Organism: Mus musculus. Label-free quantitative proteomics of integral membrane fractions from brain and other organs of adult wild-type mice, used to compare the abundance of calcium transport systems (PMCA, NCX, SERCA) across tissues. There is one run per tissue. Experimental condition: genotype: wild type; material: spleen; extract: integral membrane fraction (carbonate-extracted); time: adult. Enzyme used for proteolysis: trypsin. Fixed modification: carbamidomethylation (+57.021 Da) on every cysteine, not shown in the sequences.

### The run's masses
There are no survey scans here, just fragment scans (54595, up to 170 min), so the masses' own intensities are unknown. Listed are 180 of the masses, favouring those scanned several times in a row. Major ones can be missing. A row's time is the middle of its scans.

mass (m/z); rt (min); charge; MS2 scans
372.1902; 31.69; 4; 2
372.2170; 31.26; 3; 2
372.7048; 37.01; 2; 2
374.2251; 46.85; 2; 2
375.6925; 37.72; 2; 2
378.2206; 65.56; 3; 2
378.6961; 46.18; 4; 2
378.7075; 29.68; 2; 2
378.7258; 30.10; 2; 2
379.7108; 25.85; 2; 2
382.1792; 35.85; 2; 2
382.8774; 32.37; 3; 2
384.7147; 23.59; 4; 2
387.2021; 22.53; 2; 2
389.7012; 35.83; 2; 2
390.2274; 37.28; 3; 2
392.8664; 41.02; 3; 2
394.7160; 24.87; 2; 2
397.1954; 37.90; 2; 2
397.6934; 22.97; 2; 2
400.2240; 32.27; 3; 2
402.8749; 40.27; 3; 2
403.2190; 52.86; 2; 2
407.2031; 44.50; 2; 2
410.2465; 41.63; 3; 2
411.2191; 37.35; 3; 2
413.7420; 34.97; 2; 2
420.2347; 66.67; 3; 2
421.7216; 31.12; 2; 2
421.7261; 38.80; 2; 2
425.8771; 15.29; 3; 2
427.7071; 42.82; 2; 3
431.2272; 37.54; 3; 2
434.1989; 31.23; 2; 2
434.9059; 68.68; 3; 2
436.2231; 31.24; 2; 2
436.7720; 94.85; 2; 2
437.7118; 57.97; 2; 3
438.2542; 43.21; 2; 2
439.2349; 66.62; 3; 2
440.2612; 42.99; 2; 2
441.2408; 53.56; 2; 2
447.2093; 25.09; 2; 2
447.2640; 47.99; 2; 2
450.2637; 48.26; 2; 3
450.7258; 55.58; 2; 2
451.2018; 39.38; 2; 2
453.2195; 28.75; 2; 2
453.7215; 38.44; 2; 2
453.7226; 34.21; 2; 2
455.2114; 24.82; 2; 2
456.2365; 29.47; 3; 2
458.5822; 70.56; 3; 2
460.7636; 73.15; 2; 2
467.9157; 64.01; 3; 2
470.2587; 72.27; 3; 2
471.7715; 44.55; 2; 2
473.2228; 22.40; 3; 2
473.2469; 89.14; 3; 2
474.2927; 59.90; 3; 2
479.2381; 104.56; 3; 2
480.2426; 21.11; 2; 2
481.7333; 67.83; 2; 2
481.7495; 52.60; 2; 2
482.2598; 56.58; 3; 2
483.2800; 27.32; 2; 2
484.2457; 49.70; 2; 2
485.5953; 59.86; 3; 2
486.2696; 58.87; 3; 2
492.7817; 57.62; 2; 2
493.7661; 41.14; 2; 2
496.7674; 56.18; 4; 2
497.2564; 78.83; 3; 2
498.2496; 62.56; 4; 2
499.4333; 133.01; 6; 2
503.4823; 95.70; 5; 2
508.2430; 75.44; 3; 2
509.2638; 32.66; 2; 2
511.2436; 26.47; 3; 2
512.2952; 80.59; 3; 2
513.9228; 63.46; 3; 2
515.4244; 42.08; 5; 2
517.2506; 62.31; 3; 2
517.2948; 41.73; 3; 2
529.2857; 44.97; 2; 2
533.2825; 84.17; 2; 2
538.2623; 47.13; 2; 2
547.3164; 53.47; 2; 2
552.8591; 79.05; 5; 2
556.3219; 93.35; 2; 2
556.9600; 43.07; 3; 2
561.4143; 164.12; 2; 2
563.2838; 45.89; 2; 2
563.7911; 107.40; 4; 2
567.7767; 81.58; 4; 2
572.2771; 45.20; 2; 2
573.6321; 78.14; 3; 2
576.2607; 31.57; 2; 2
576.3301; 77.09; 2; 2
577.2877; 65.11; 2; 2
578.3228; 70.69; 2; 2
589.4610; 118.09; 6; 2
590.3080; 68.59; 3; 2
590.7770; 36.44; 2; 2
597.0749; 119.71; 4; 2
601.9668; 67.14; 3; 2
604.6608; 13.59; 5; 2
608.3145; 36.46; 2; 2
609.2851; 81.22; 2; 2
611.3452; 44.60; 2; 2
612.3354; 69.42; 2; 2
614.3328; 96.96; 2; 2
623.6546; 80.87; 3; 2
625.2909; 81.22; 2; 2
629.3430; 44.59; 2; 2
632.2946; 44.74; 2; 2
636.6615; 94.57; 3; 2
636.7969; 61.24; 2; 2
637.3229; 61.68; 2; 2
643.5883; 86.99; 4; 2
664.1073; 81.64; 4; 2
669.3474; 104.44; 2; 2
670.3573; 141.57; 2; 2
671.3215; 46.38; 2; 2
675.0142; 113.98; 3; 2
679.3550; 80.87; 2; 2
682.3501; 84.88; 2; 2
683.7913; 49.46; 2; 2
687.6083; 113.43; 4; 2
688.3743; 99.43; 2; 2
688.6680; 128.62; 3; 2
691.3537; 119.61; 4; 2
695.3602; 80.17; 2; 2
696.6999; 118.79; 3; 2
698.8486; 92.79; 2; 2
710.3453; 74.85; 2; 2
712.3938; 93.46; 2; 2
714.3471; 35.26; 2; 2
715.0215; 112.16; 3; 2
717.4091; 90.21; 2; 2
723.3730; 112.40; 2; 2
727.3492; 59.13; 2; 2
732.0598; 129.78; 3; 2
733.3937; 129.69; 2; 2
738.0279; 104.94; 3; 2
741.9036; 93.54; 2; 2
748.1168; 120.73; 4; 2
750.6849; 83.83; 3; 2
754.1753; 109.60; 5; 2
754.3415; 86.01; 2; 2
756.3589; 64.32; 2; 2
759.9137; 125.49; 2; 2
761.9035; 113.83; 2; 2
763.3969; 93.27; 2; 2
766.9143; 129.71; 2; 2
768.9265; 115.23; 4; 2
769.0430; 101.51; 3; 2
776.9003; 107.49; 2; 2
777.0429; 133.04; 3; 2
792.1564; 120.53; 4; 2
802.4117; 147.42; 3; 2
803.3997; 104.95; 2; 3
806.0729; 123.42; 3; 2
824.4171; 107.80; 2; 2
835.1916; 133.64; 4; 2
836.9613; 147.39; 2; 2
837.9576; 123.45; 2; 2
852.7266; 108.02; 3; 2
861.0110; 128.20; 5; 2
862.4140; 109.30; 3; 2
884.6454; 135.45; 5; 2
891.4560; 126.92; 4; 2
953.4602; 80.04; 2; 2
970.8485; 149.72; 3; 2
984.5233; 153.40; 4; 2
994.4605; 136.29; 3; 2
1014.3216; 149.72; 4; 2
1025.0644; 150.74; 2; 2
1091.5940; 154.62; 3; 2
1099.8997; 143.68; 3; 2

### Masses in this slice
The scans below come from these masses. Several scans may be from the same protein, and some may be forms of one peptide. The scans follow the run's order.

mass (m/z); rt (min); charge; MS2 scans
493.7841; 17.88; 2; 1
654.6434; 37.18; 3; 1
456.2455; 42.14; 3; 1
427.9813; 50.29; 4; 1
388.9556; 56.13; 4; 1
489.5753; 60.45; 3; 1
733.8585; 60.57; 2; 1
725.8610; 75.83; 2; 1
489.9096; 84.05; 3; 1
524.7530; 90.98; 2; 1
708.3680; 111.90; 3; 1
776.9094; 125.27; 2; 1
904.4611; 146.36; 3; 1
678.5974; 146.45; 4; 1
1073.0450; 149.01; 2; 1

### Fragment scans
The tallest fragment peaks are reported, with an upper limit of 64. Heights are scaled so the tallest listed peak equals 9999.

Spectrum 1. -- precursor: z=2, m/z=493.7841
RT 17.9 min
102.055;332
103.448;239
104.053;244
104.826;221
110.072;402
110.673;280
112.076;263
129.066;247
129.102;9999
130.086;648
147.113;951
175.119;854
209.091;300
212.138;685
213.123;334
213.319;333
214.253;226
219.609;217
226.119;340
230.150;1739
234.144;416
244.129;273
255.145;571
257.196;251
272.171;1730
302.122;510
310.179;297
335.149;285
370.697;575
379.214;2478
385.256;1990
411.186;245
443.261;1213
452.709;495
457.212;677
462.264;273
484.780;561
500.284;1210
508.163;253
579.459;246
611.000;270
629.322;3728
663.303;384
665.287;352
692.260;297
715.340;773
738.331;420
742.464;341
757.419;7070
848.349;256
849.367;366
Candidates, best first:
1. TKKEDIPR (confidence 99%)
Protein: Translocating chain-associated membrane protein 1 (Tram1, Q91V04)
Peak annotations:
102.055;332 = E immonium
103.448;239 = unassigned
104.053;244 = unassigned
104.826;221 = unassigned
110.072;402 = unassigned
110.673;280 = unassigned
112.076;263 = unassigned
129.066;247 = unassigned
129.102;9999 = unassigned
130.086;648 = unassigned
147.113;951 = unassigned
175.119;854 = y1
209.091;300 = unassigned
212.138;685 = b2-H2O
213.123;334 = b2-NH3
213.319;333 = unassigned
214.253;226 = unassigned
219.609;217 = unassigned
226.119;340 = unassigned
230.150;1739 = b2
234.144;416 = unassigned
244.129;273 = unassigned
255.145;571 = y2-NH3
257.196;251 = int KK
272.171;1730 = y2
302.122;510 = unassigned
310.179;297 = unassigned
335.149;285 = unassigned
370.697;575 = y6-NH3++
379.214;2478 = y6++
385.256;1990 = y3
411.186;245 = unassigned
443.261;1213 = y7++
452.709;495 = unassigned
457.212;677 = unassigned
462.264;273 = unassigned
484.780;561 = precursor-H2O++
500.284;1210 = y4
508.163;253 = unassigned
579.459;246 = unassigned
611.000;270 = unassigned
629.322;3728 = y5
663.303;384 = unassigned
665.287;352 = unassigned
692.260;297 = unassigned
715.340;773 = unassigned
738.331;420 = unassigned
742.464;341 = unassigned
757.419;7070 = y6
848.349;256 = unassigned
849.367;366 = unassigned

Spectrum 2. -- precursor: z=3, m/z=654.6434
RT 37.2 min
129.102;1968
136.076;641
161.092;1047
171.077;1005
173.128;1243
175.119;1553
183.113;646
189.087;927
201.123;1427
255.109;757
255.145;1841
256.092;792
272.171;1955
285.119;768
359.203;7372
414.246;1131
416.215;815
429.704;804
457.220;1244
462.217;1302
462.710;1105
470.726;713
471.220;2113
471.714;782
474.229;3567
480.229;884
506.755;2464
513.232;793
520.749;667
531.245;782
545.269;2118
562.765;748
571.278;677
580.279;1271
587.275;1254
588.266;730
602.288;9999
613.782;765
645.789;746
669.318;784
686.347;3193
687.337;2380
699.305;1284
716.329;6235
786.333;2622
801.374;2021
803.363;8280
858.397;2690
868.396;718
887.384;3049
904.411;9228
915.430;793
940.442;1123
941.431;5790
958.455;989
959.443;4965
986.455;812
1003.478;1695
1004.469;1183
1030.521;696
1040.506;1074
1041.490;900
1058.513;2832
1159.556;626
Candidates, best first:
1. KGTENGVN[Deamidated]GTVTSNGADSPR (confidence 55%)
2. KGTEN[Deamidated]GVNGTVTSNGADSPR (confidence 45%)
Positional isomers that this scan does not fully resolve.
Protein: Translocating chain-associated membrane protein 1 (Tram1, Q91V04)
Peak annotations for the first candidate:
129.102;1968 = unassigned
136.076;641 = unassigned
161.092;1047 = int TS-CO
171.077;1005 = int TS-H2O
173.128;1243 = int TV-CO
175.119;1553 = y1
183.113;646 = int TV-H2O
189.087;927 = int TS
201.123;1427 = int TV
255.109;757 = unassigned
255.145;1841 = y2-NH3
256.092;792 = unassigned
272.171;1955 = y2
285.119;768 = unassigned
359.203;7372 = y3
414.246;1131 = unassigned
416.215;815 = b4
429.704;804 = b9++
457.220;1244 = unassigned
462.217;1302 = unassigned
462.710;1105 = unassigned
470.726;713 = unassigned
471.220;2113 = b10-H2O++
471.714;782 = b10-NH3++
474.229;3567 = y4
480.229;884 = b10++
506.755;2464 = unassigned
513.232;793 = b5-NH3
520.749;667 = b11-H2O++
531.245;782 = unassigned
545.269;2118 = y5
562.765;748 = unassigned
571.278;677 = b12-H2O++
580.279;1271 = b12++
587.275;1254 = b6
588.266;730 = unassigned
602.288;9999 = y6
613.782;765 = unassigned
645.789;746 = unassigned
669.318;784 = b7-NH3
686.347;3193 = b7
687.337;2380 = unassigned
699.305;1284 = y7-NH3
716.329;6235 = y7
786.333;2622 = y8-NH3
801.374;2021 = b8
803.363;8280 = y8
858.397;2690 = b9
868.396;718 = unassigned
887.384;3049 = y9-NH3
904.411;9228 = y9
915.430;793 = unassigned
940.442;1123 = unassigned
941.431;5790 = b10-H2O
958.455;989 = unassigned
959.443;4965 = b10
986.455;812 = y10-NH3
1003.478;1695 = y10
1004.469;1183 = unassigned
1030.521;696 = a11
1040.506;1074 = b11-H2O
1041.490;900 = b11-NH3
1058.513;2832 = b11
1159.556;626 = b12

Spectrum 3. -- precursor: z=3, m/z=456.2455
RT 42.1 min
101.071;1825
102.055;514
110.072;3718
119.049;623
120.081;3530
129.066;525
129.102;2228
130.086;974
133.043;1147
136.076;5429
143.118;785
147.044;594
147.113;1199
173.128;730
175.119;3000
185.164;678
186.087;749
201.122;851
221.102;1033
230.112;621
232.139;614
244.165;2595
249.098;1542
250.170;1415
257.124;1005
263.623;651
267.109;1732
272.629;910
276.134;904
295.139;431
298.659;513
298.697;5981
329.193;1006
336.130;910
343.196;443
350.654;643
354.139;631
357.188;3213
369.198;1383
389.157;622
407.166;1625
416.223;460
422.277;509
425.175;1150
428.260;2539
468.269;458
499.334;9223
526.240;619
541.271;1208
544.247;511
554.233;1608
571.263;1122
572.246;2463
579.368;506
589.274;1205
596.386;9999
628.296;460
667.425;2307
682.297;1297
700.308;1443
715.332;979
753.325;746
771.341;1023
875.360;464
Candidates, best first:
1. EHSAFQAPPVKR (confidence 99%)
Protein: Translocating chain-associated membrane protein 1 (Tram1, Q91V04)
Peak annotations:
101.071;1825 = Q immonium
102.055;514 = a1
110.072;3718 = H immonium
119.049;623 = unassigned
120.081;3530 = F immonium
129.066;525 = unassigned
129.102;2228 = unassigned
130.086;974 = unassigned
133.043;1147 = unassigned
136.076;5429 = unassigned
143.118;785 = unassigned
147.044;594 = unassigned
147.113;1199 = unassigned
173.128;730 = unassigned
175.119;3000 = y1
185.164;678 = unassigned
186.087;749 = unassigned
201.122;851 = unassigned
221.102;1033 = unassigned
230.112;621 = unassigned
232.139;614 = unassigned
244.165;2595 = unassigned
249.098;1542 = b2-H2O
250.170;1415 = y4++
257.124;1005 = unassigned
263.623;651 = unassigned
267.109;1732 = b2
272.629;910 = unassigned
276.134;904 = int FQ
295.139;431 = unassigned
298.659;513 = unassigned
298.697;5981 = y5++
329.193;1006 = unassigned
336.130;910 = b3-H2O
343.196;443 = unassigned
350.654;643 = b6++
354.139;631 = b3
357.188;3213 = unassigned
369.198;1383 = unassigned
389.157;622 = unassigned
407.166;1625 = b4-H2O
416.223;460 = unassigned
422.277;509 = int PPVK
425.175;1150 = b4
428.260;2539 = unassigned
468.269;458 = unassigned
499.334;9223 = y4
526.240;619 = unassigned
541.271;1208 = unassigned
544.247;511 = a5
554.233;1608 = b5-H2O
571.263;1122 = unassigned
572.246;2463 = b5
579.368;506 = unassigned
589.274;1205 = unassigned
596.386;9999 = y5
628.296;460 = unassigned
667.425;2307 = y6
682.297;1297 = b6-H2O
700.308;1443 = b6
715.332;979 = unassigned
753.325;746 = b7-H2O
771.341;1023 = b7
875.360;464 = unassigned
Likely co-fragmented peptide: YGIHCDQACSCVHGR/4 at m/z 455.69, with 232.139 = y2 | 369.198 = y3 | 468.269 = y4 | 628.296 = y5 | 715.332 = y6 | 875.360 = y7

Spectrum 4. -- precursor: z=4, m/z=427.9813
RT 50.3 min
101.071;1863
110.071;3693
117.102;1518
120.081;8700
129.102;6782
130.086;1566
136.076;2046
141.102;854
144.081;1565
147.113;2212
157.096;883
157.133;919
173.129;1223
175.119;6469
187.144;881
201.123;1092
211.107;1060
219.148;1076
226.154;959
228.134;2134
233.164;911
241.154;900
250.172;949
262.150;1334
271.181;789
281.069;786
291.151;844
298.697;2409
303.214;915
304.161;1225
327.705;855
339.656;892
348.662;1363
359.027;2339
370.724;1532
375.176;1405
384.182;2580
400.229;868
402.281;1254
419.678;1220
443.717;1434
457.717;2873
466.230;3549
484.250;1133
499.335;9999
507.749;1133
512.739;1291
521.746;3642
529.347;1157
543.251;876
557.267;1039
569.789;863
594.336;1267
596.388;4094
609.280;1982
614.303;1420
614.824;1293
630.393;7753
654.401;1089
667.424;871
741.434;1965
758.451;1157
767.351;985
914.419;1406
Compared with scan 3, this peptide measures about 342.18 Da heavier. The peaks in common include scan 3's y1, y4, y4++, y5, y5++ and y6. Shifted by that mass, divided by the ion's charge: that scan's b4 to 767.351 (b6 here), b5 to 914.419 (b7 here), b6++ to 521.746 (b8++ here).
Candidates, best first:
1. WREHSAFQAPPVKR (confidence 99%)
Protein: Translocating chain-associated membrane protein 1 (Tram1, Q91V04)
Peak annotations:
101.071;1863 = Q immonium
110.071;3693 = H immonium
117.102;1518 = unassigned
120.081;8700 = F immonium
129.102;6782 = unassigned
130.086;1566 = unassigned
136.076;2046 = unassigned
141.102;854 = unassigned
144.081;1565 = unassigned
147.113;2212 = unassigned
157.096;883 = unassigned
157.133;919 = unassigned
173.129;1223 = unassigned
175.119;6469 = y1
187.144;881 = unassigned
201.123;1092 = unassigned
211.107;1060 = unassigned
219.148;1076 = unassigned
226.154;959 = unassigned
228.134;2134 = unassigned
233.164;911 = unassigned
241.154;900 = unassigned
250.172;949 = y4++
262.150;1334 = unassigned
271.181;789 = unassigned
281.069;786 = unassigned
291.151;844 = unassigned
298.697;2409 = y5++
303.214;915 = y2
304.161;1225 = unassigned
327.705;855 = unassigned
339.656;892 = b5-H2O++
348.662;1363 = b5++
359.027;2339 = unassigned
370.724;1532 = unassigned
375.176;1405 = b6-H2O++
384.182;2580 = b6++
400.229;868 = unassigned
402.281;1254 = y3
419.678;1220 = unassigned
443.717;1434 = unassigned
457.717;2873 = b7++
466.230;3549 = unassigned
484.250;1133 = unassigned
499.335;9999 = y4
507.749;1133 = unassigned
512.739;1291 = b8-H2O++
521.746;3642 = b8++
529.347;1157 = unassigned
543.251;876 = unassigned
557.267;1039 = b9++
569.789;863 = unassigned
594.336;1267 = unassigned
596.388;4094 = y5
609.280;1982 = unassigned
614.303;1420 = unassigned
614.824;1293 = unassigned
630.393;7753 = unassigned
654.401;1089 = unassigned
667.424;871 = y6
741.434;1965 = unassigned
758.451;1157 = unassigned
767.351;985 = b6
914.419;1406 = b7

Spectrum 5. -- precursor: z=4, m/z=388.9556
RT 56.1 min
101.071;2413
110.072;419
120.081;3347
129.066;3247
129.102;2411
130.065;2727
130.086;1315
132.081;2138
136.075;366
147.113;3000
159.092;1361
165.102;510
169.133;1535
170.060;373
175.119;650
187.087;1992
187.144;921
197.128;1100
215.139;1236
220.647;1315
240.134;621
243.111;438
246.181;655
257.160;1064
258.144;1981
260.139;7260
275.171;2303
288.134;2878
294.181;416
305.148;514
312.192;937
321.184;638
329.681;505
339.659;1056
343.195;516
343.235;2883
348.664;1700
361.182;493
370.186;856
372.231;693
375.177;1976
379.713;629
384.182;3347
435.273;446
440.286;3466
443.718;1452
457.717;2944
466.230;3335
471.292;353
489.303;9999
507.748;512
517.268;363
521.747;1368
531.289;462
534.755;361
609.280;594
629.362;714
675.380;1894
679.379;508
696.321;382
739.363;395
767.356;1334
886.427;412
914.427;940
Compared with scan 4, this peptide measures about 156.10 Da lighter. Recurring here: that scan's b5++, b6, b6++, b7, b7++ and b8++. Shifted by that mass, divided by the ion's charge: that scan's y2 to 147.113 (y1 here), y3 to 246.181 (y2 here), y4 to 343.235 (y3 here), y5 to 440.286 (y4 here), y5++ to 220.647 (y4++ here).
Candidates, best first:
1. WREHSAFQAPPVK (confidence 99%)
Protein: Translocating chain-associated membrane protein 1 (Tram1, Q91V04)
Peak annotations:
101.071;2413 = Q immonium
110.072;419 = H immonium
120.081;3347 = F immonium
129.066;3247 = unassigned
129.102;2411 = y1-H2O
130.065;2727 = unassigned
130.086;1315 = y1-NH3
132.081;2138 = unassigned
136.075;366 = unassigned
147.113;3000 = y1
159.092;1361 = W immonium
165.102;510 = unassigned
169.133;1535 = unassigned
170.060;373 = unassigned
175.119;650 = unassigned
187.087;1992 = unassigned
187.144;921 = unassigned
197.128;1100 = unassigned
215.139;1236 = unassigned
220.647;1315 = y4++
240.134;621 = unassigned
243.111;438 = unassigned
246.181;655 = y2
257.160;1064 = unassigned
258.144;1981 = unassigned
260.139;7260 = unassigned
275.171;2303 = unassigned
288.134;2878 = unassigned
294.181;416 = int PPV
305.148;514 = b4++
312.192;937 = unassigned
321.184;638 = unassigned
329.681;505 = unassigned
339.659;1056 = b5-H2O++
343.195;516 = unassigned
343.235;2883 = y3
348.664;1700 = b5++
361.182;493 = unassigned
370.186;856 = unassigned
372.231;693 = unassigned
375.177;1976 = b6-H2O++
379.713;629 = unassigned
384.182;3347 = b6++
435.273;446 = unassigned
440.286;3466 = y4
443.718;1452 = unassigned
457.717;2944 = b7++
466.230;3335 = unassigned
471.292;353 = unassigned
489.303;9999 = unassigned
507.748;512 = unassigned
517.268;363 = unassigned
521.747;1368 = b8++
531.289;462 = unassigned
534.755;361 = unassigned
609.280;594 = unassigned
629.362;714 = unassigned
675.380;1894 = unassigned
679.379;508 = unassigned
696.321;382 = b5
739.363;395 = a6
767.356;1334 = b6
886.427;412 = a7
914.427;940 = b7

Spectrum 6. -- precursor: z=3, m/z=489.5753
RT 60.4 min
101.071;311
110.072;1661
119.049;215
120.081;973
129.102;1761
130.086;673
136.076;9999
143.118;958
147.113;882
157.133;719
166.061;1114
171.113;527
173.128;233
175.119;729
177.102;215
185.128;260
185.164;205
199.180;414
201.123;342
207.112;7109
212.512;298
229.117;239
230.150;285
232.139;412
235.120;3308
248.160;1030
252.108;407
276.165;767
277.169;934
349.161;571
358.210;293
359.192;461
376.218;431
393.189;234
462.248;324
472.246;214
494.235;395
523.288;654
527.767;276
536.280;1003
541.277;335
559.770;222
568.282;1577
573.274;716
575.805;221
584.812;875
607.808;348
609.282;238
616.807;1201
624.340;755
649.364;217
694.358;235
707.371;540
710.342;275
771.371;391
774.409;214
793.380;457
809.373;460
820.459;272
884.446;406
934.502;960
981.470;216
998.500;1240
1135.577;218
Candidates, best first:
1. AYPHNLM[Oxidation]TFQTK (confidence 99%)
Protein: Translocating chain-associated membrane protein 1 (Tram1, Q91V04)
Peak annotations:
101.071;311 = Q immonium
110.072;1661 = H immonium
119.049;215 = unassigned
120.081;973 = F immonium
129.102;1761 = y1-H2O
130.086;673 = y1-NH3
136.076;9999 = Y immonium
143.118;958 = unassigned
147.113;882 = y1
157.133;719 = unassigned
166.061;1114 = unassigned
171.113;527 = unassigned
173.128;233 = unassigned
175.119;729 = unassigned
177.102;215 = unassigned
185.128;260 = unassigned
185.164;205 = unassigned
199.180;414 = unassigned
201.123;342 = unassigned
207.112;7109 = a2
212.512;298 = unassigned
229.117;239 = unassigned
230.150;285 = y2-H2O
232.139;412 = unassigned
235.120;3308 = int PH
248.160;1030 = y2
252.108;407 = int HN
276.165;767 = unassigned
277.169;934 = unassigned
349.161;571 = int PHN
358.210;293 = y3-H2O
359.192;461 = y3-NH3
376.218;431 = y3
393.189;234 = unassigned
462.248;324 = int PHNL
472.246;214 = unassigned
494.235;395 = unassigned
523.288;654 = y4
527.767;276 = unassigned
536.280;1003 = y9-CH4SO++
541.277;335 = unassigned
559.770;222 = y9-NH3++
568.282;1577 = y9++
573.274;716 = unassigned
575.805;221 = unassigned
584.812;875 = y10-CH4SO++
607.808;348 = y10-H2O++
609.282;238 = int PHNLM[Oxidation]
616.807;1201 = y10++
624.340;755 = y5
649.364;217 = unassigned
694.358;235 = unassigned
707.371;540 = y6-CH4SO
710.342;275 = unassigned
771.371;391 = y6
774.409;214 = unassigned
793.380;457 = unassigned
809.373;460 = unassigned
820.459;272 = y7-CH4SO
884.446;406 = y7
934.502;960 = y8-CH4SO
981.470;216 = y8-NH3
998.500;1240 = y8
1135.577;218 = unassigned

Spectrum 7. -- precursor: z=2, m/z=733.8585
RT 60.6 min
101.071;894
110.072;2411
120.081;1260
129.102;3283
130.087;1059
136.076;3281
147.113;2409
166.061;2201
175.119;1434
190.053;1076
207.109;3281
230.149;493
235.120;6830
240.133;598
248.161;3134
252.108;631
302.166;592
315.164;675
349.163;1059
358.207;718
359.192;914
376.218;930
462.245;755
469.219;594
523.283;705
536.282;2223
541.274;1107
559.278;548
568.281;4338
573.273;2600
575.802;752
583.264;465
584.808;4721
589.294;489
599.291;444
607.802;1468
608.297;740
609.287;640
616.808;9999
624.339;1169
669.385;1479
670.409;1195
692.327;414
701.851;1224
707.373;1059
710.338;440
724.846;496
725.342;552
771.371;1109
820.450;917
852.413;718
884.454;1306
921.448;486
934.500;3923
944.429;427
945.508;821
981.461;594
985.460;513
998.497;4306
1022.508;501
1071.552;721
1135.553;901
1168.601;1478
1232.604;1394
Same neutral mass as scan 6, at another charge and at about the same time. Recurring here: scan 6's y3, y4, y5, y6, y7, y8, y9++ and y10++.
Candidates, best first:
1. AYPHNLM[Oxidation]TFQTK (confidence 99%)
Protein: Translocating chain-associated membrane protein 1 (Tram1, Q91V04)
Peak annotations:
101.071;894 = Q immonium
110.072;2411 = H immonium
120.081;1260 = F immonium
129.102;3283 = y1-H2O
130.087;1059 = y1-NH3
136.076;3281 = Y immonium
147.113;2409 = y1
166.061;2201 = unassigned
175.119;1434 = unassigned
190.053;1076 = unassigned
207.109;3281 = unassigned
230.149;493 = y2-H2O
235.120;6830 = int PH
240.133;598 = unassigned
248.161;3134 = y2
252.108;631 = int HN
302.166;592 = unassigned
315.164;675 = unassigned
349.163;1059 = int PHN
358.207;718 = y3-H2O
359.192;914 = y3-NH3
376.218;930 = y3
462.245;755 = int PHNL
469.219;594 = b4
523.283;705 = y4
536.282;2223 = y9-CH4SO++
541.274;1107 = unassigned
559.278;548 = y9-H2O++
568.281;4338 = y9++
573.273;2600 = unassigned
575.802;752 = unassigned
583.264;465 = b5
584.808;4721 = y10-CH4SO++
589.294;489 = unassigned
599.291;444 = unassigned
607.802;1468 = y10-H2O++
608.297;740 = y10-NH3++
609.287;640 = unassigned
616.808;9999 = y10++
624.339;1169 = y5
669.385;1479 = unassigned
670.409;1195 = unassigned
692.327;414 = unassigned
701.851;1224 = unassigned
707.373;1059 = y6-CH4SO
710.338;440 = unassigned
724.846;496 = precursor-H2O++
725.342;552 = precursor-NH3++
771.371;1109 = y6
820.450;917 = y7-CH4SO
852.413;718 = unassigned
884.454;1306 = y7
921.448;486 = unassigned
934.500;3923 = y8-CH4SO
944.429;427 = b8
945.508;821 = unassigned
981.461;594 = unassigned
985.460;513 = unassigned
998.497;4306 = y8
1022.508;501 = unassigned
1071.552;721 = y9-CH4SO
1135.553;901 = y9
1168.601;1478 = unassigned
1232.604;1394 = y10

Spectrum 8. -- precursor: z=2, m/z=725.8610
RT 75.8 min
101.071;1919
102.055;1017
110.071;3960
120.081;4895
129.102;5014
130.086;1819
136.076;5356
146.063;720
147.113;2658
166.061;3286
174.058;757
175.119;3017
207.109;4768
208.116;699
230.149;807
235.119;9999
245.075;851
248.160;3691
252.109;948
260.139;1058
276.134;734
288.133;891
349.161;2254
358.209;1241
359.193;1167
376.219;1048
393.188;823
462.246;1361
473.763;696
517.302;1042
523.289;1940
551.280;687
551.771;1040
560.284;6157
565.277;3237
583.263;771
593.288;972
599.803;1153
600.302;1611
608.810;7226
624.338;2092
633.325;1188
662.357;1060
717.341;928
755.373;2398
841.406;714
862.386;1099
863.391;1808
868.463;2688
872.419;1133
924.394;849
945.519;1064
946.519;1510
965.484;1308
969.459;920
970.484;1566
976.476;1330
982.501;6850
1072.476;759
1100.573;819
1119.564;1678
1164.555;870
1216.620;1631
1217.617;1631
Compared with scan 7, the neutral mass is about 16.00 Da lighter. The peaks in common include that scan's b5, y1, y2, y3, y4 and y5. Shifted by that mass, divided by the ion's charge: that scan's y6 to 755.373, y7 to 868.463, y8 to 982.501, y9 to 1119.564, y9++ to 560.284.
Candidates, best first:
1. AYPHNLMTFQTK (confidence 99%)
Protein: Translocating chain-associated membrane protein 1 (Tram1, Q91V04)
Peak annotations:
101.071;1919 = Q immonium
102.055;1017 = unassigned
110.071;3960 = H immonium
120.081;4895 = F immonium
129.102;5014 = y1-H2O
130.086;1819 = y1-NH3
136.076;5356 = Y immonium
146.063;720 = unassigned
147.113;2658 = y1
166.061;3286 = unassigned
174.058;757 = unassigned
175.119;3017 = unassigned
207.109;4768 = a2
208.116;699 = unassigned
230.149;807 = y2-H2O
235.119;9999 = int PH
245.075;851 = unassigned
248.160;3691 = y2
252.109;948 = int HN
260.139;1058 = unassigned
276.134;734 = int FQ
288.133;891 = unassigned
349.161;2254 = int PHN
358.209;1241 = y3-H2O
359.193;1167 = y3-NH3
376.219;1048 = y3
393.188;823 = unassigned
462.246;1361 = int PHNL
473.763;696 = unassigned
517.302;1042 = unassigned
523.289;1940 = y4
551.280;687 = y9-H2O++
551.771;1040 = y9-NH3++
560.284;6157 = y9++
565.277;3237 = unassigned
583.263;771 = b5
593.288;972 = b10-H2O++
599.803;1153 = y10-H2O++
600.302;1611 = y10-NH3++
608.810;7226 = y10++
624.338;2092 = y5
633.325;1188 = unassigned
662.357;1060 = unassigned
717.341;928 = precursor-NH3++
755.373;2398 = y6
841.406;714 = unassigned
862.386;1099 = unassigned
863.391;1808 = unassigned
868.463;2688 = y7
872.419;1133 = unassigned
924.394;849 = unassigned
945.519;1064 = unassigned
946.519;1510 = unassigned
965.484;1308 = y8-NH3
969.459;920 = unassigned
970.484;1566 = unassigned
976.476;1330 = unassigned
982.501;6850 = y8
1072.476;759 = unassigned
1100.573;819 = unassigned
1119.564;1678 = y9
1164.555;870 = unassigned
1216.620;1631 = y10
1217.617;1631 = y10 isotope

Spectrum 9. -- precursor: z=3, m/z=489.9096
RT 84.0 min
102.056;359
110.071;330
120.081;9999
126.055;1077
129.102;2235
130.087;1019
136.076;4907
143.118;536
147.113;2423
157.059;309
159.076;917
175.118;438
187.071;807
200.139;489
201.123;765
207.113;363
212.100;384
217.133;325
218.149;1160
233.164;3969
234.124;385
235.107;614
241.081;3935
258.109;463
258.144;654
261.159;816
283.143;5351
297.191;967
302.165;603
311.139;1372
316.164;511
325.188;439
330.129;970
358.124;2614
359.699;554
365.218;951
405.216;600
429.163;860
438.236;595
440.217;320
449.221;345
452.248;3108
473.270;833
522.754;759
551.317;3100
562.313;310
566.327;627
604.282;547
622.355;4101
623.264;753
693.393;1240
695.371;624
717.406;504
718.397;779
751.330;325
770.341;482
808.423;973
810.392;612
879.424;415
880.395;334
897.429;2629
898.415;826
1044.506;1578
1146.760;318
Candidates, best first:
1. LFYFSDEKYQK (confidence 99%)
Protein: Translocating chain-associated membrane protein 1 (Tram1, Q91V04)
Peak annotations:
102.056;359 = E immonium
110.071;330 = unassigned
120.081;9999 = F immonium
126.055;1077 = unassigned
129.102;2235 = y1-H2O
130.087;1019 = y1-NH3
136.076;4907 = Y immonium
143.118;536 = unassigned
147.113;2423 = y1
157.059;309 = unassigned
159.076;917 = unassigned
175.118;438 = unassigned
187.071;807 = unassigned
200.139;489 = unassigned
201.123;765 = unassigned
207.113;363 = int FS-CO
212.100;384 = unassigned
217.133;325 = unassigned
218.149;1160 = unassigned
233.164;3969 = a2
234.124;385 = unassigned
235.107;614 = int FS
241.081;3935 = unassigned
258.109;463 = unassigned
258.144;654 = y2-NH3
261.159;816 = b2
283.143;5351 = int FY-CO
297.191;967 = unassigned
302.165;603 = unassigned
311.139;1372 = int FY
316.164;511 = unassigned
325.188;439 = unassigned
330.129;970 = unassigned
358.124;2614 = unassigned
359.699;554 = unassigned
365.218;951 = unassigned
405.216;600 = unassigned
429.163;860 = unassigned
438.236;595 = y3
440.217;320 = y7-H2O++
449.221;345 = y7++
452.248;3108 = unassigned
473.270;833 = unassigned
522.754;759 = y8++
551.317;3100 = unassigned
562.313;310 = unassigned
566.327;627 = y4
604.282;547 = y9++
622.355;4101 = unassigned
623.264;753 = unassigned
693.393;1240 = unassigned
695.371;624 = y5
717.406;504 = unassigned
718.397;779 = unassigned
751.330;325 = unassigned
770.341;482 = unassigned
808.423;973 = unassigned
810.392;612 = y6
879.424;415 = y7-H2O
880.395;334 = y7-NH3
897.429;2629 = y7
898.415;826 = unassigned
1044.506;1578 = y8
1146.760;318 = unassigned

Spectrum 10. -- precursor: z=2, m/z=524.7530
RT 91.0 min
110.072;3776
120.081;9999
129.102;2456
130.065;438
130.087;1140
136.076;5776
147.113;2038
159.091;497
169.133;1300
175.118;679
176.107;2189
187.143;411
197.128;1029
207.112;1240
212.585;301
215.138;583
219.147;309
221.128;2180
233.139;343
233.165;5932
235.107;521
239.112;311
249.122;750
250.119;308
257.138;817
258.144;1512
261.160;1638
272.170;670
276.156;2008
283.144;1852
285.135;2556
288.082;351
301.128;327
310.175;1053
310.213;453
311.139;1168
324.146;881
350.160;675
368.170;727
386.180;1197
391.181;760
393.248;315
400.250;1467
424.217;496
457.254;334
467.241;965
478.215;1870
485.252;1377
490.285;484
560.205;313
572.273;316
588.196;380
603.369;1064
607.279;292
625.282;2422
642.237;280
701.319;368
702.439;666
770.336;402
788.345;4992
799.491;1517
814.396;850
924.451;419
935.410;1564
Compared with scan 9, this peptide measures about 419.22 Da lighter. Shared peaks include scan 9's b2 and y1. Moved by the same mass: that scan's y5 to 276.156 (y2 here), y6 to 391.181 (y3 here), y7 to 478.215 (y4 here), y8 to 625.282 (y5 here).
Candidates, best first:
1. LFYFSDEK (confidence 99%)
Protein: Translocating chain-associated membrane protein 1 (Tram1, Q91V04)
Peak annotations:
110.072;3776 = unassigned
120.081;9999 = F immonium
129.102;2456 = y1-H2O
130.065;438 = unassigned
130.087;1140 = y1-NH3
136.076;5776 = Y immonium
147.113;2038 = y1
159.091;497 = unassigned
169.133;1300 = unassigned
175.118;679 = unassigned
176.107;2189 = unassigned
187.143;411 = unassigned
197.128;1029 = unassigned
207.112;1240 = int FS-CO
212.585;301 = unassigned
215.138;583 = unassigned
219.147;309 = unassigned
221.128;2180 = unassigned
233.139;343 = unassigned
233.165;5932 = a2
235.107;521 = int FS
239.112;311 = unassigned
249.122;750 = unassigned
250.119;308 = unassigned
257.138;817 = unassigned
258.144;1512 = y2-H2O
261.160;1638 = b2
272.170;670 = unassigned
276.156;2008 = y2
283.144;1852 = int FY-CO
285.135;2556 = unassigned
288.082;351 = unassigned
301.128;327 = unassigned
310.175;1053 = unassigned
310.213;453 = unassigned
311.139;1168 = int FY
324.146;881 = unassigned
350.160;675 = unassigned
368.170;727 = unassigned
386.180;1197 = unassigned
391.181;760 = y3
393.248;315 = unassigned
400.250;1467 = unassigned
424.217;496 = unassigned
457.254;334 = unassigned
467.241;965 = unassigned
478.215;1870 = y4
485.252;1377 = unassigned
490.285;484 = unassigned
560.205;313 = unassigned
572.273;316 = unassigned
588.196;380 = unassigned
603.369;1064 = unassigned
607.279;292 = unassigned
625.282;2422 = y5
642.237;280 = unassigned
701.319;368 = unassigned
702.439;666 = unassigned
770.336;402 = y6-H2O
788.345;4992 = y6
799.491;1517 = unassigned
814.396;850 = unassigned
924.451;419 = unassigned
935.410;1564 = y7
Likely co-fragmented peptide: HFTVVGDDYHTWNVNYK/4 at m/z 524.50, with 285.135 = b2 | 310.175 = y2 | 386.180 = b3 | 424.217 = y3 | 485.252 = b4 | 924.451 = y7

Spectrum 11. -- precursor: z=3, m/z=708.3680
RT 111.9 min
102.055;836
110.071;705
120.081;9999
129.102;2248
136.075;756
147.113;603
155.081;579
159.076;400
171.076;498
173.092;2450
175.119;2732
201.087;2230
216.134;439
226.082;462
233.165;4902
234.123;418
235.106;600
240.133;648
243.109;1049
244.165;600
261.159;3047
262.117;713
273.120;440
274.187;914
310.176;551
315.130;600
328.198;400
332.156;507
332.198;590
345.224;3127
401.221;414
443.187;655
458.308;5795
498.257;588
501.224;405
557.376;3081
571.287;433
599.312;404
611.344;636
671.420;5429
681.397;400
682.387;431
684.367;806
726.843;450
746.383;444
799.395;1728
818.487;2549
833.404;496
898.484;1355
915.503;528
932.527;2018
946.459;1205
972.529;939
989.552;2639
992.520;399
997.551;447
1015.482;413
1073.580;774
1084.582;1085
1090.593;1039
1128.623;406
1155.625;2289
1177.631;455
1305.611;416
Candidates, best first:
1. AENQKLDFSTGNFNVLAVR (confidence 99%)
Protein: Translocating chain-associated membrane protein 1 (Tram1, Q91V04)
Peak annotations:
102.055;836 = E immonium
110.071;705 = unassigned
120.081;9999 = F immonium
129.102;2248 = unassigned
136.075;756 = unassigned
147.113;603 = unassigned
155.081;579 = unassigned
159.076;400 = int TG
171.076;498 = unassigned
173.092;2450 = a2
175.119;2732 = y1
201.087;2230 = b2
216.134;439 = unassigned
226.082;462 = unassigned
233.165;4902 = unassigned
234.123;418 = int NF-CO
235.106;600 = int FS
240.133;648 = unassigned
243.109;1049 = int NQ
244.165;600 = unassigned
261.159;3047 = unassigned
262.117;713 = int NF
273.120;440 = int TGN
274.187;914 = y2
310.176;551 = unassigned
315.130;600 = b3
328.198;400 = y3-NH3
332.156;507 = unassigned
332.198;590 = unassigned
345.224;3127 = y3
401.221;414 = unassigned
443.187;655 = b4
458.308;5795 = y4
498.257;588 = unassigned
501.224;405 = unassigned
557.376;3081 = y5
571.287;433 = b5
599.312;404 = unassigned
611.344;636 = unassigned
671.420;5429 = y6
681.397;400 = unassigned
682.387;431 = unassigned
684.367;806 = b6
726.843;450 = b13++
746.383;444 = unassigned
799.395;1728 = b7
818.487;2549 = y7
833.404;496 = unassigned
898.484;1355 = unassigned
915.503;528 = y8-NH3
932.527;2018 = y8
946.459;1205 = b8
972.529;939 = y9-NH3
989.552;2639 = y9
992.520;399 = unassigned
997.551;447 = unassigned
1015.482;413 = b9-H2O
1073.580;774 = y10-NH3
1084.582;1085 = unassigned
1090.593;1039 = y10
1128.623;406 = unassigned
1155.625;2289 = unassigned
1177.631;455 = y11
1305.611;416 = b12

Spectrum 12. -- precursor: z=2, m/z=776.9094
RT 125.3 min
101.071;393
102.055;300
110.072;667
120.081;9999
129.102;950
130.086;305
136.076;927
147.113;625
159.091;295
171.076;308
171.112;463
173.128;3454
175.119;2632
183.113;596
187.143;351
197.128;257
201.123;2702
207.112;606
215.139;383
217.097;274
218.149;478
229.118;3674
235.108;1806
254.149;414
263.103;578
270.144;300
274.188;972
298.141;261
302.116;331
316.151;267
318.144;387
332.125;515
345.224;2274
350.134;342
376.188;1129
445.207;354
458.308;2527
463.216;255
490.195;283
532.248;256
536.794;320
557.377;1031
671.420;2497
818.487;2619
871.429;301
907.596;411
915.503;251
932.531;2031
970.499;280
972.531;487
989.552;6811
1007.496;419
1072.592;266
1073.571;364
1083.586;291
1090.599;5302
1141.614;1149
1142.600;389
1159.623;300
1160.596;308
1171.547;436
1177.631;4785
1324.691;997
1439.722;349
Relative to scan 11, this peptide measures about 570.28 Da lighter. Recurring here: that scan's y4, y5, y6, y7, y8, y9, y10 and y11. Moved by the same mass: scan 11's b7 to 229.118 (b2 here), b8 to 376.188 (b3 here).
Candidates, best first:
1. LDFSTGNFNVLAVR (confidence 99%)
Protein: Translocating chain-associated membrane protein 1 (Tram1, Q91V04)
Peak annotations:
101.071;393 = unassigned
102.055;300 = unassigned
110.072;667 = unassigned
120.081;9999 = F immonium
129.102;950 = unassigned
130.086;305 = unassigned
136.076;927 = unassigned
147.113;625 = unassigned
159.091;295 = unassigned
171.076;308 = unassigned
171.112;463 = int AV
173.128;3454 = unassigned
175.119;2632 = y1
183.113;596 = unassigned
187.143;351 = unassigned
197.128;257 = unassigned
201.123;2702 = a2
207.112;606 = int FS-CO
215.139;383 = unassigned
217.097;274 = int FS-H2O
218.149;478 = unassigned
229.118;3674 = b2
235.108;1806 = int FS
254.149;414 = unassigned
263.103;578 = int DF
270.144;300 = unassigned
274.188;972 = y2
298.141;261 = unassigned
302.116;331 = unassigned
316.151;267 = unassigned
318.144;387 = unassigned
332.125;515 = int DFS-H2O
345.224;2274 = y3
350.134;342 = int DFS
376.188;1129 = b3
445.207;354 = b4-H2O
458.308;2527 = y4
463.216;255 = b4
490.195;283 = unassigned
532.248;256 = unassigned
536.794;320 = y10-H2O++
557.377;1031 = y5
671.420;2497 = y6
818.487;2619 = y7
871.429;301 = unassigned
907.596;411 = unassigned
915.503;251 = y8-NH3
932.531;2031 = y8
970.499;280 = unassigned
972.531;487 = y9-NH3
989.552;6811 = y9
1007.496;419 = unassigned
1072.592;266 = y10-H2O
1073.571;364 = y10-NH3
1083.586;291 = unassigned
1090.599;5302 = y10
1141.614;1149 = unassigned
1142.600;389 = unassigned
1159.623;300 = y11-H2O
1160.596;308 = y11-NH3
1171.547;436 = unassigned
1177.631;4785 = y11
1324.691;997 = y12
1439.722;349 = y13

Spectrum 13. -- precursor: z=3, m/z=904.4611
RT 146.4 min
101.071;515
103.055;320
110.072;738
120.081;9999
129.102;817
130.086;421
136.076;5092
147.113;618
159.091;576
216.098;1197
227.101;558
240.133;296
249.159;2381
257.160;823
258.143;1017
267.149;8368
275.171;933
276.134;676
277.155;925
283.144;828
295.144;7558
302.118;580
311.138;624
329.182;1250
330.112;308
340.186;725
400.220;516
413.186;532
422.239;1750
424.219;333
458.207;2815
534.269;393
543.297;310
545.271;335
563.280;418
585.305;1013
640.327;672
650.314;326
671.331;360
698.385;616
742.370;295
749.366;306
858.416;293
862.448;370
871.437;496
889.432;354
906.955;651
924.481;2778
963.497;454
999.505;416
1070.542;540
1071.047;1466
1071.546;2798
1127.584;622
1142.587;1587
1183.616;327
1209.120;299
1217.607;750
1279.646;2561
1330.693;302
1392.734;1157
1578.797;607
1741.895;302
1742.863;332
Candidates, best first:
1. FFYISQLAYWLHAFPELYFQK (confidence 99%)
Protein: Translocating chain-associated membrane protein 1 (Tram1, Q91V04)
Peak annotations:
101.071;515 = Q immonium
103.055;320 = unassigned
110.072;738 = H immonium
120.081;9999 = F immonium
129.102;817 = y1-H2O
130.086;421 = y1-NH3
136.076;5092 = Y immonium
147.113;618 = y1
159.091;576 = W immonium
216.098;1197 = int SQ
227.101;558 = int PE
240.133;296 = unassigned
249.159;2381 = int YI-CO
257.160;823 = y2-H2O
258.143;1017 = y2-NH3
267.149;8368 = a2
275.171;933 = y2
276.134;676 = int FQ
277.155;925 = int YI
283.144;828 = int FY-CO
295.144;7558 = b2
302.118;580 = unassigned
311.138;624 = int FY
329.182;1250 = int ISQ
330.112;308 = unassigned
340.186;725 = int PEL
400.220;516 = int SQLA
413.186;532 = unassigned
422.239;1750 = y3
424.219;333 = int FYI
458.207;2815 = b3
534.269;393 = int LAYW
543.297;310 = unassigned
545.271;335 = unassigned
563.280;418 = y9-NH3++
585.305;1013 = y4
640.327;672 = y10++
650.314;326 = int PELYF
671.331;360 = unassigned
698.385;616 = y5
742.370;295 = unassigned
749.366;306 = unassigned
858.416;293 = unassigned
862.448;370 = unassigned
871.437;496 = y13++
889.432;354 = unassigned
906.955;651 = y14++
924.481;2778 = y7
963.497;454 = y15++
999.505;416 = unassigned
1070.542;540 = unassigned
1071.047;1466 = y17++
1071.546;2798 = y8
1127.584;622 = y18++
1142.587;1587 = y9
1183.616;327 = unassigned
1209.120;299 = y19++
1217.607;750 = unassigned
1279.646;2561 = y10
1330.693;302 = unassigned
1392.734;1157 = y11
1578.797;607 = y12
1741.895;302 = unassigned
1742.863;332 = unassigned

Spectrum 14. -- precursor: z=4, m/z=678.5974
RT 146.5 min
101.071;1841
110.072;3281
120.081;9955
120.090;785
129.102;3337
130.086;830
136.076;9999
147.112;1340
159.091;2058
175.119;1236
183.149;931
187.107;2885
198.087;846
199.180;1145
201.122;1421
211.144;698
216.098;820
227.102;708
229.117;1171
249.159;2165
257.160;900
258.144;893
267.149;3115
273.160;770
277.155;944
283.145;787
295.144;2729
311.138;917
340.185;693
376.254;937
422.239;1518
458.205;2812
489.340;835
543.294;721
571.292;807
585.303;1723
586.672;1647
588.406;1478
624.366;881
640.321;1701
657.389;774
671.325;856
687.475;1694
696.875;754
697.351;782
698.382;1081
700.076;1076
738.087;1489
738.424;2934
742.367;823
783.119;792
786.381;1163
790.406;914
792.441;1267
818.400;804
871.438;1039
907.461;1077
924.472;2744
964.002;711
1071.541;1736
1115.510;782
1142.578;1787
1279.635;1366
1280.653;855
The same neutral mass as scan 13, in a different charge state and at about the same time. The peaks in common include that scan's y4, y5, y7, y8, y9, y10, y10++ and y13++.
Candidates, best first:
1. FFYISQLAYWLHAFPELYFQK (confidence 99%)
Protein: Translocating chain-associated membrane protein 1 (Tram1, Q91V04)
Peak annotations:
101.071;1841 = Q immonium
110.072;3281 = H immonium
120.081;9955 = F immonium
120.090;785 = unassigned
129.102;3337 = y1-H2O
130.086;830 = y1-NH3
136.076;9999 = Y immonium
147.112;1340 = y1
159.091;2058 = W immonium
175.119;1236 = unassigned
183.149;931 = unassigned
187.107;2885 = unassigned
198.087;846 = int SQ-H2O
199.180;1145 = unassigned
201.122;1421 = int IS
211.144;698 = unassigned
216.098;820 = int SQ
227.102;708 = int PE
229.117;1171 = unassigned
249.159;2165 = int YI-CO
257.160;900 = y2-H2O
258.144;893 = y2-NH3
267.149;3115 = a2
273.160;770 = unassigned
277.155;944 = int YI
283.145;787 = int FY-CO
295.144;2729 = b2
311.138;917 = int FY
340.185;693 = int PEL
376.254;937 = unassigned
422.239;1518 = y3
458.205;2812 = b3
489.340;835 = unassigned
543.294;721 = a4
571.292;807 = b4
585.303;1723 = y4
586.672;1647 = unassigned
588.406;1478 = unassigned
624.366;881 = unassigned
640.321;1701 = y10++
657.389;774 = unassigned
671.325;856 = unassigned
687.475;1694 = unassigned
696.875;754 = y11++
697.351;782 = unassigned
698.382;1081 = y5
700.076;1076 = unassigned
738.087;1489 = unassigned
738.424;2934 = unassigned
742.367;823 = unassigned
783.119;792 = unassigned
786.381;1163 = b6
790.406;914 = unassigned
792.441;1267 = unassigned
818.400;804 = unassigned
871.438;1039 = y13++
907.461;1077 = y7-NH3
924.472;2744 = y7
964.002;711 = unassigned
1071.541;1736 = y8
1115.510;782 = unassigned
1142.578;1787 = y9
1279.635;1366 = y10
1280.653;855 = unassigned

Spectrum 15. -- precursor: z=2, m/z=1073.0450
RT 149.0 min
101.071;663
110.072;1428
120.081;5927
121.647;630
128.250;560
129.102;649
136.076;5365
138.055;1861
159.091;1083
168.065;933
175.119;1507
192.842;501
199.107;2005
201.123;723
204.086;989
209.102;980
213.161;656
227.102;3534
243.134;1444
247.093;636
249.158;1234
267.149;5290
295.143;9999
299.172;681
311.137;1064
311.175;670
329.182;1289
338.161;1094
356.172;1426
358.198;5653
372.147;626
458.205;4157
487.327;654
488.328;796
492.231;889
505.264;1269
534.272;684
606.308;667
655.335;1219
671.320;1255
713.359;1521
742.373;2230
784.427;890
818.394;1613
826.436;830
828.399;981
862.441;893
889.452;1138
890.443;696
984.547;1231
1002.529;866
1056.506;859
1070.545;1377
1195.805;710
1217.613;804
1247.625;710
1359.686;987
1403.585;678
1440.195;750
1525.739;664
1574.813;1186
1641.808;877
Compared with scan 14, the neutral mass is about 566.29 Da lighter. Recurring here: that scan's b2 and b3. Shifted by that mass: that scan's y8 to 505.264 (y4 here), y10 to 713.359 (y6 here).
Candidates, best first:
1. FFYISQLAYWLHAFPEL (confidence 99%)
Protein: Translocating chain-associated membrane protein 1 (Tram1, Q91V04)
Peak annotations:
101.071;663 = Q immonium
110.072;1428 = H immonium
120.081;5927 = F immonium
121.647;630 = unassigned
128.250;560 = unassigned
129.102;649 = unassigned
136.076;5365 = Y immonium
138.055;1861 = unassigned
159.091;1083 = W immonium
168.065;933 = unassigned
175.119;1507 = unassigned
192.842;501 = unassigned
199.107;2005 = int PE-CO
201.123;723 = int IS
204.086;989 = unassigned
209.102;980 = int HA
213.161;656 = unassigned
227.102;3534 = int PE
243.134;1444 = y2-H2O
247.093;636 = unassigned
249.158;1234 = unassigned
267.149;5290 = a2
295.143;9999 = b2
299.172;681 = unassigned
311.137;1064 = int FY
311.175;670 = unassigned
329.182;1289 = int ISQ
338.161;1094 = unassigned
356.172;1426 = int HAF
358.198;5653 = y3
372.147;626 = unassigned
458.205;4157 = b3
487.327;654 = unassigned
488.328;796 = unassigned
492.231;889 = unassigned
505.264;1269 = y4
534.272;684 = int LAYW
606.308;667 = unassigned
655.335;1219 = unassigned
671.320;1255 = unassigned
713.359;1521 = y6
742.373;2230 = unassigned
784.427;890 = unassigned
818.394;1613 = unassigned
826.436;830 = y7
828.399;981 = unassigned
862.441;893 = unassigned
889.452;1138 = unassigned
890.443;696 = unassigned
984.547;1231 = unassigned
1002.529;866 = unassigned
1056.506;859 = unassigned
1070.545;1377 = unassigned
1195.805;710 = unassigned
1217.613;804 = unassigned
1247.625;710 = unassigned
1359.686;987 = y11
1403.585;678 = unassigned
1440.195;750 = unassigned
1525.739;664 = unassigned
1574.813;1186 = y13
1641.808;877 = unassigned

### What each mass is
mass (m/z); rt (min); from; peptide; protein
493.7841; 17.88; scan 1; TKKEDIPR; Tram1
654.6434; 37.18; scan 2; KGTENGVN[Deamidated]GTVTSNGADSPR (site uncertain); Tram1
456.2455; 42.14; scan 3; EHSAFQAPPVKR; Tram1
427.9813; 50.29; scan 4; WREHSAFQAPPVKR; Tram1
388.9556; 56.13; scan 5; WREHSAFQAPPVK; Tram1
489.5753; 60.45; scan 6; AYPHNLM[Oxidation]TFQTK; Tram1
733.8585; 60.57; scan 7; AYPHNLM[Oxidation]TFQTK; Tram1
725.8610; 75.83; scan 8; AYPHNLMTFQTK; Tram1
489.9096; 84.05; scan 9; LFYFSDEKYQK; Tram1
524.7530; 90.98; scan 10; LFYFSDEK; Tram1
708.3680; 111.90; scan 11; AENQKLDFSTGNFNVLAVR; Tram1
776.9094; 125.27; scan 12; LDFSTGNFNVLAVR; Tram1
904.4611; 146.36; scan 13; FFYISQLAYWLHAFPELYFQK; Tram1
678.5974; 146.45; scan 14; FFYISQLAYWLHAFPELYFQK; Tram1
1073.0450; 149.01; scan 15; FFYISQLAYWLHAFPEL; Tram1

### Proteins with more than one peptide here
- Scans 1, 2, 3, 4, 5, 6, 7, 8, 9, 10, 11, 12, 13, 14 and 15: 12 peptides of Translocating chain-associated membrane protein 1 (Tram1, Q91V04). These scans cover residues 155-195, 238-248, 279-297, 323-336 and 348-367 of its 374 residues.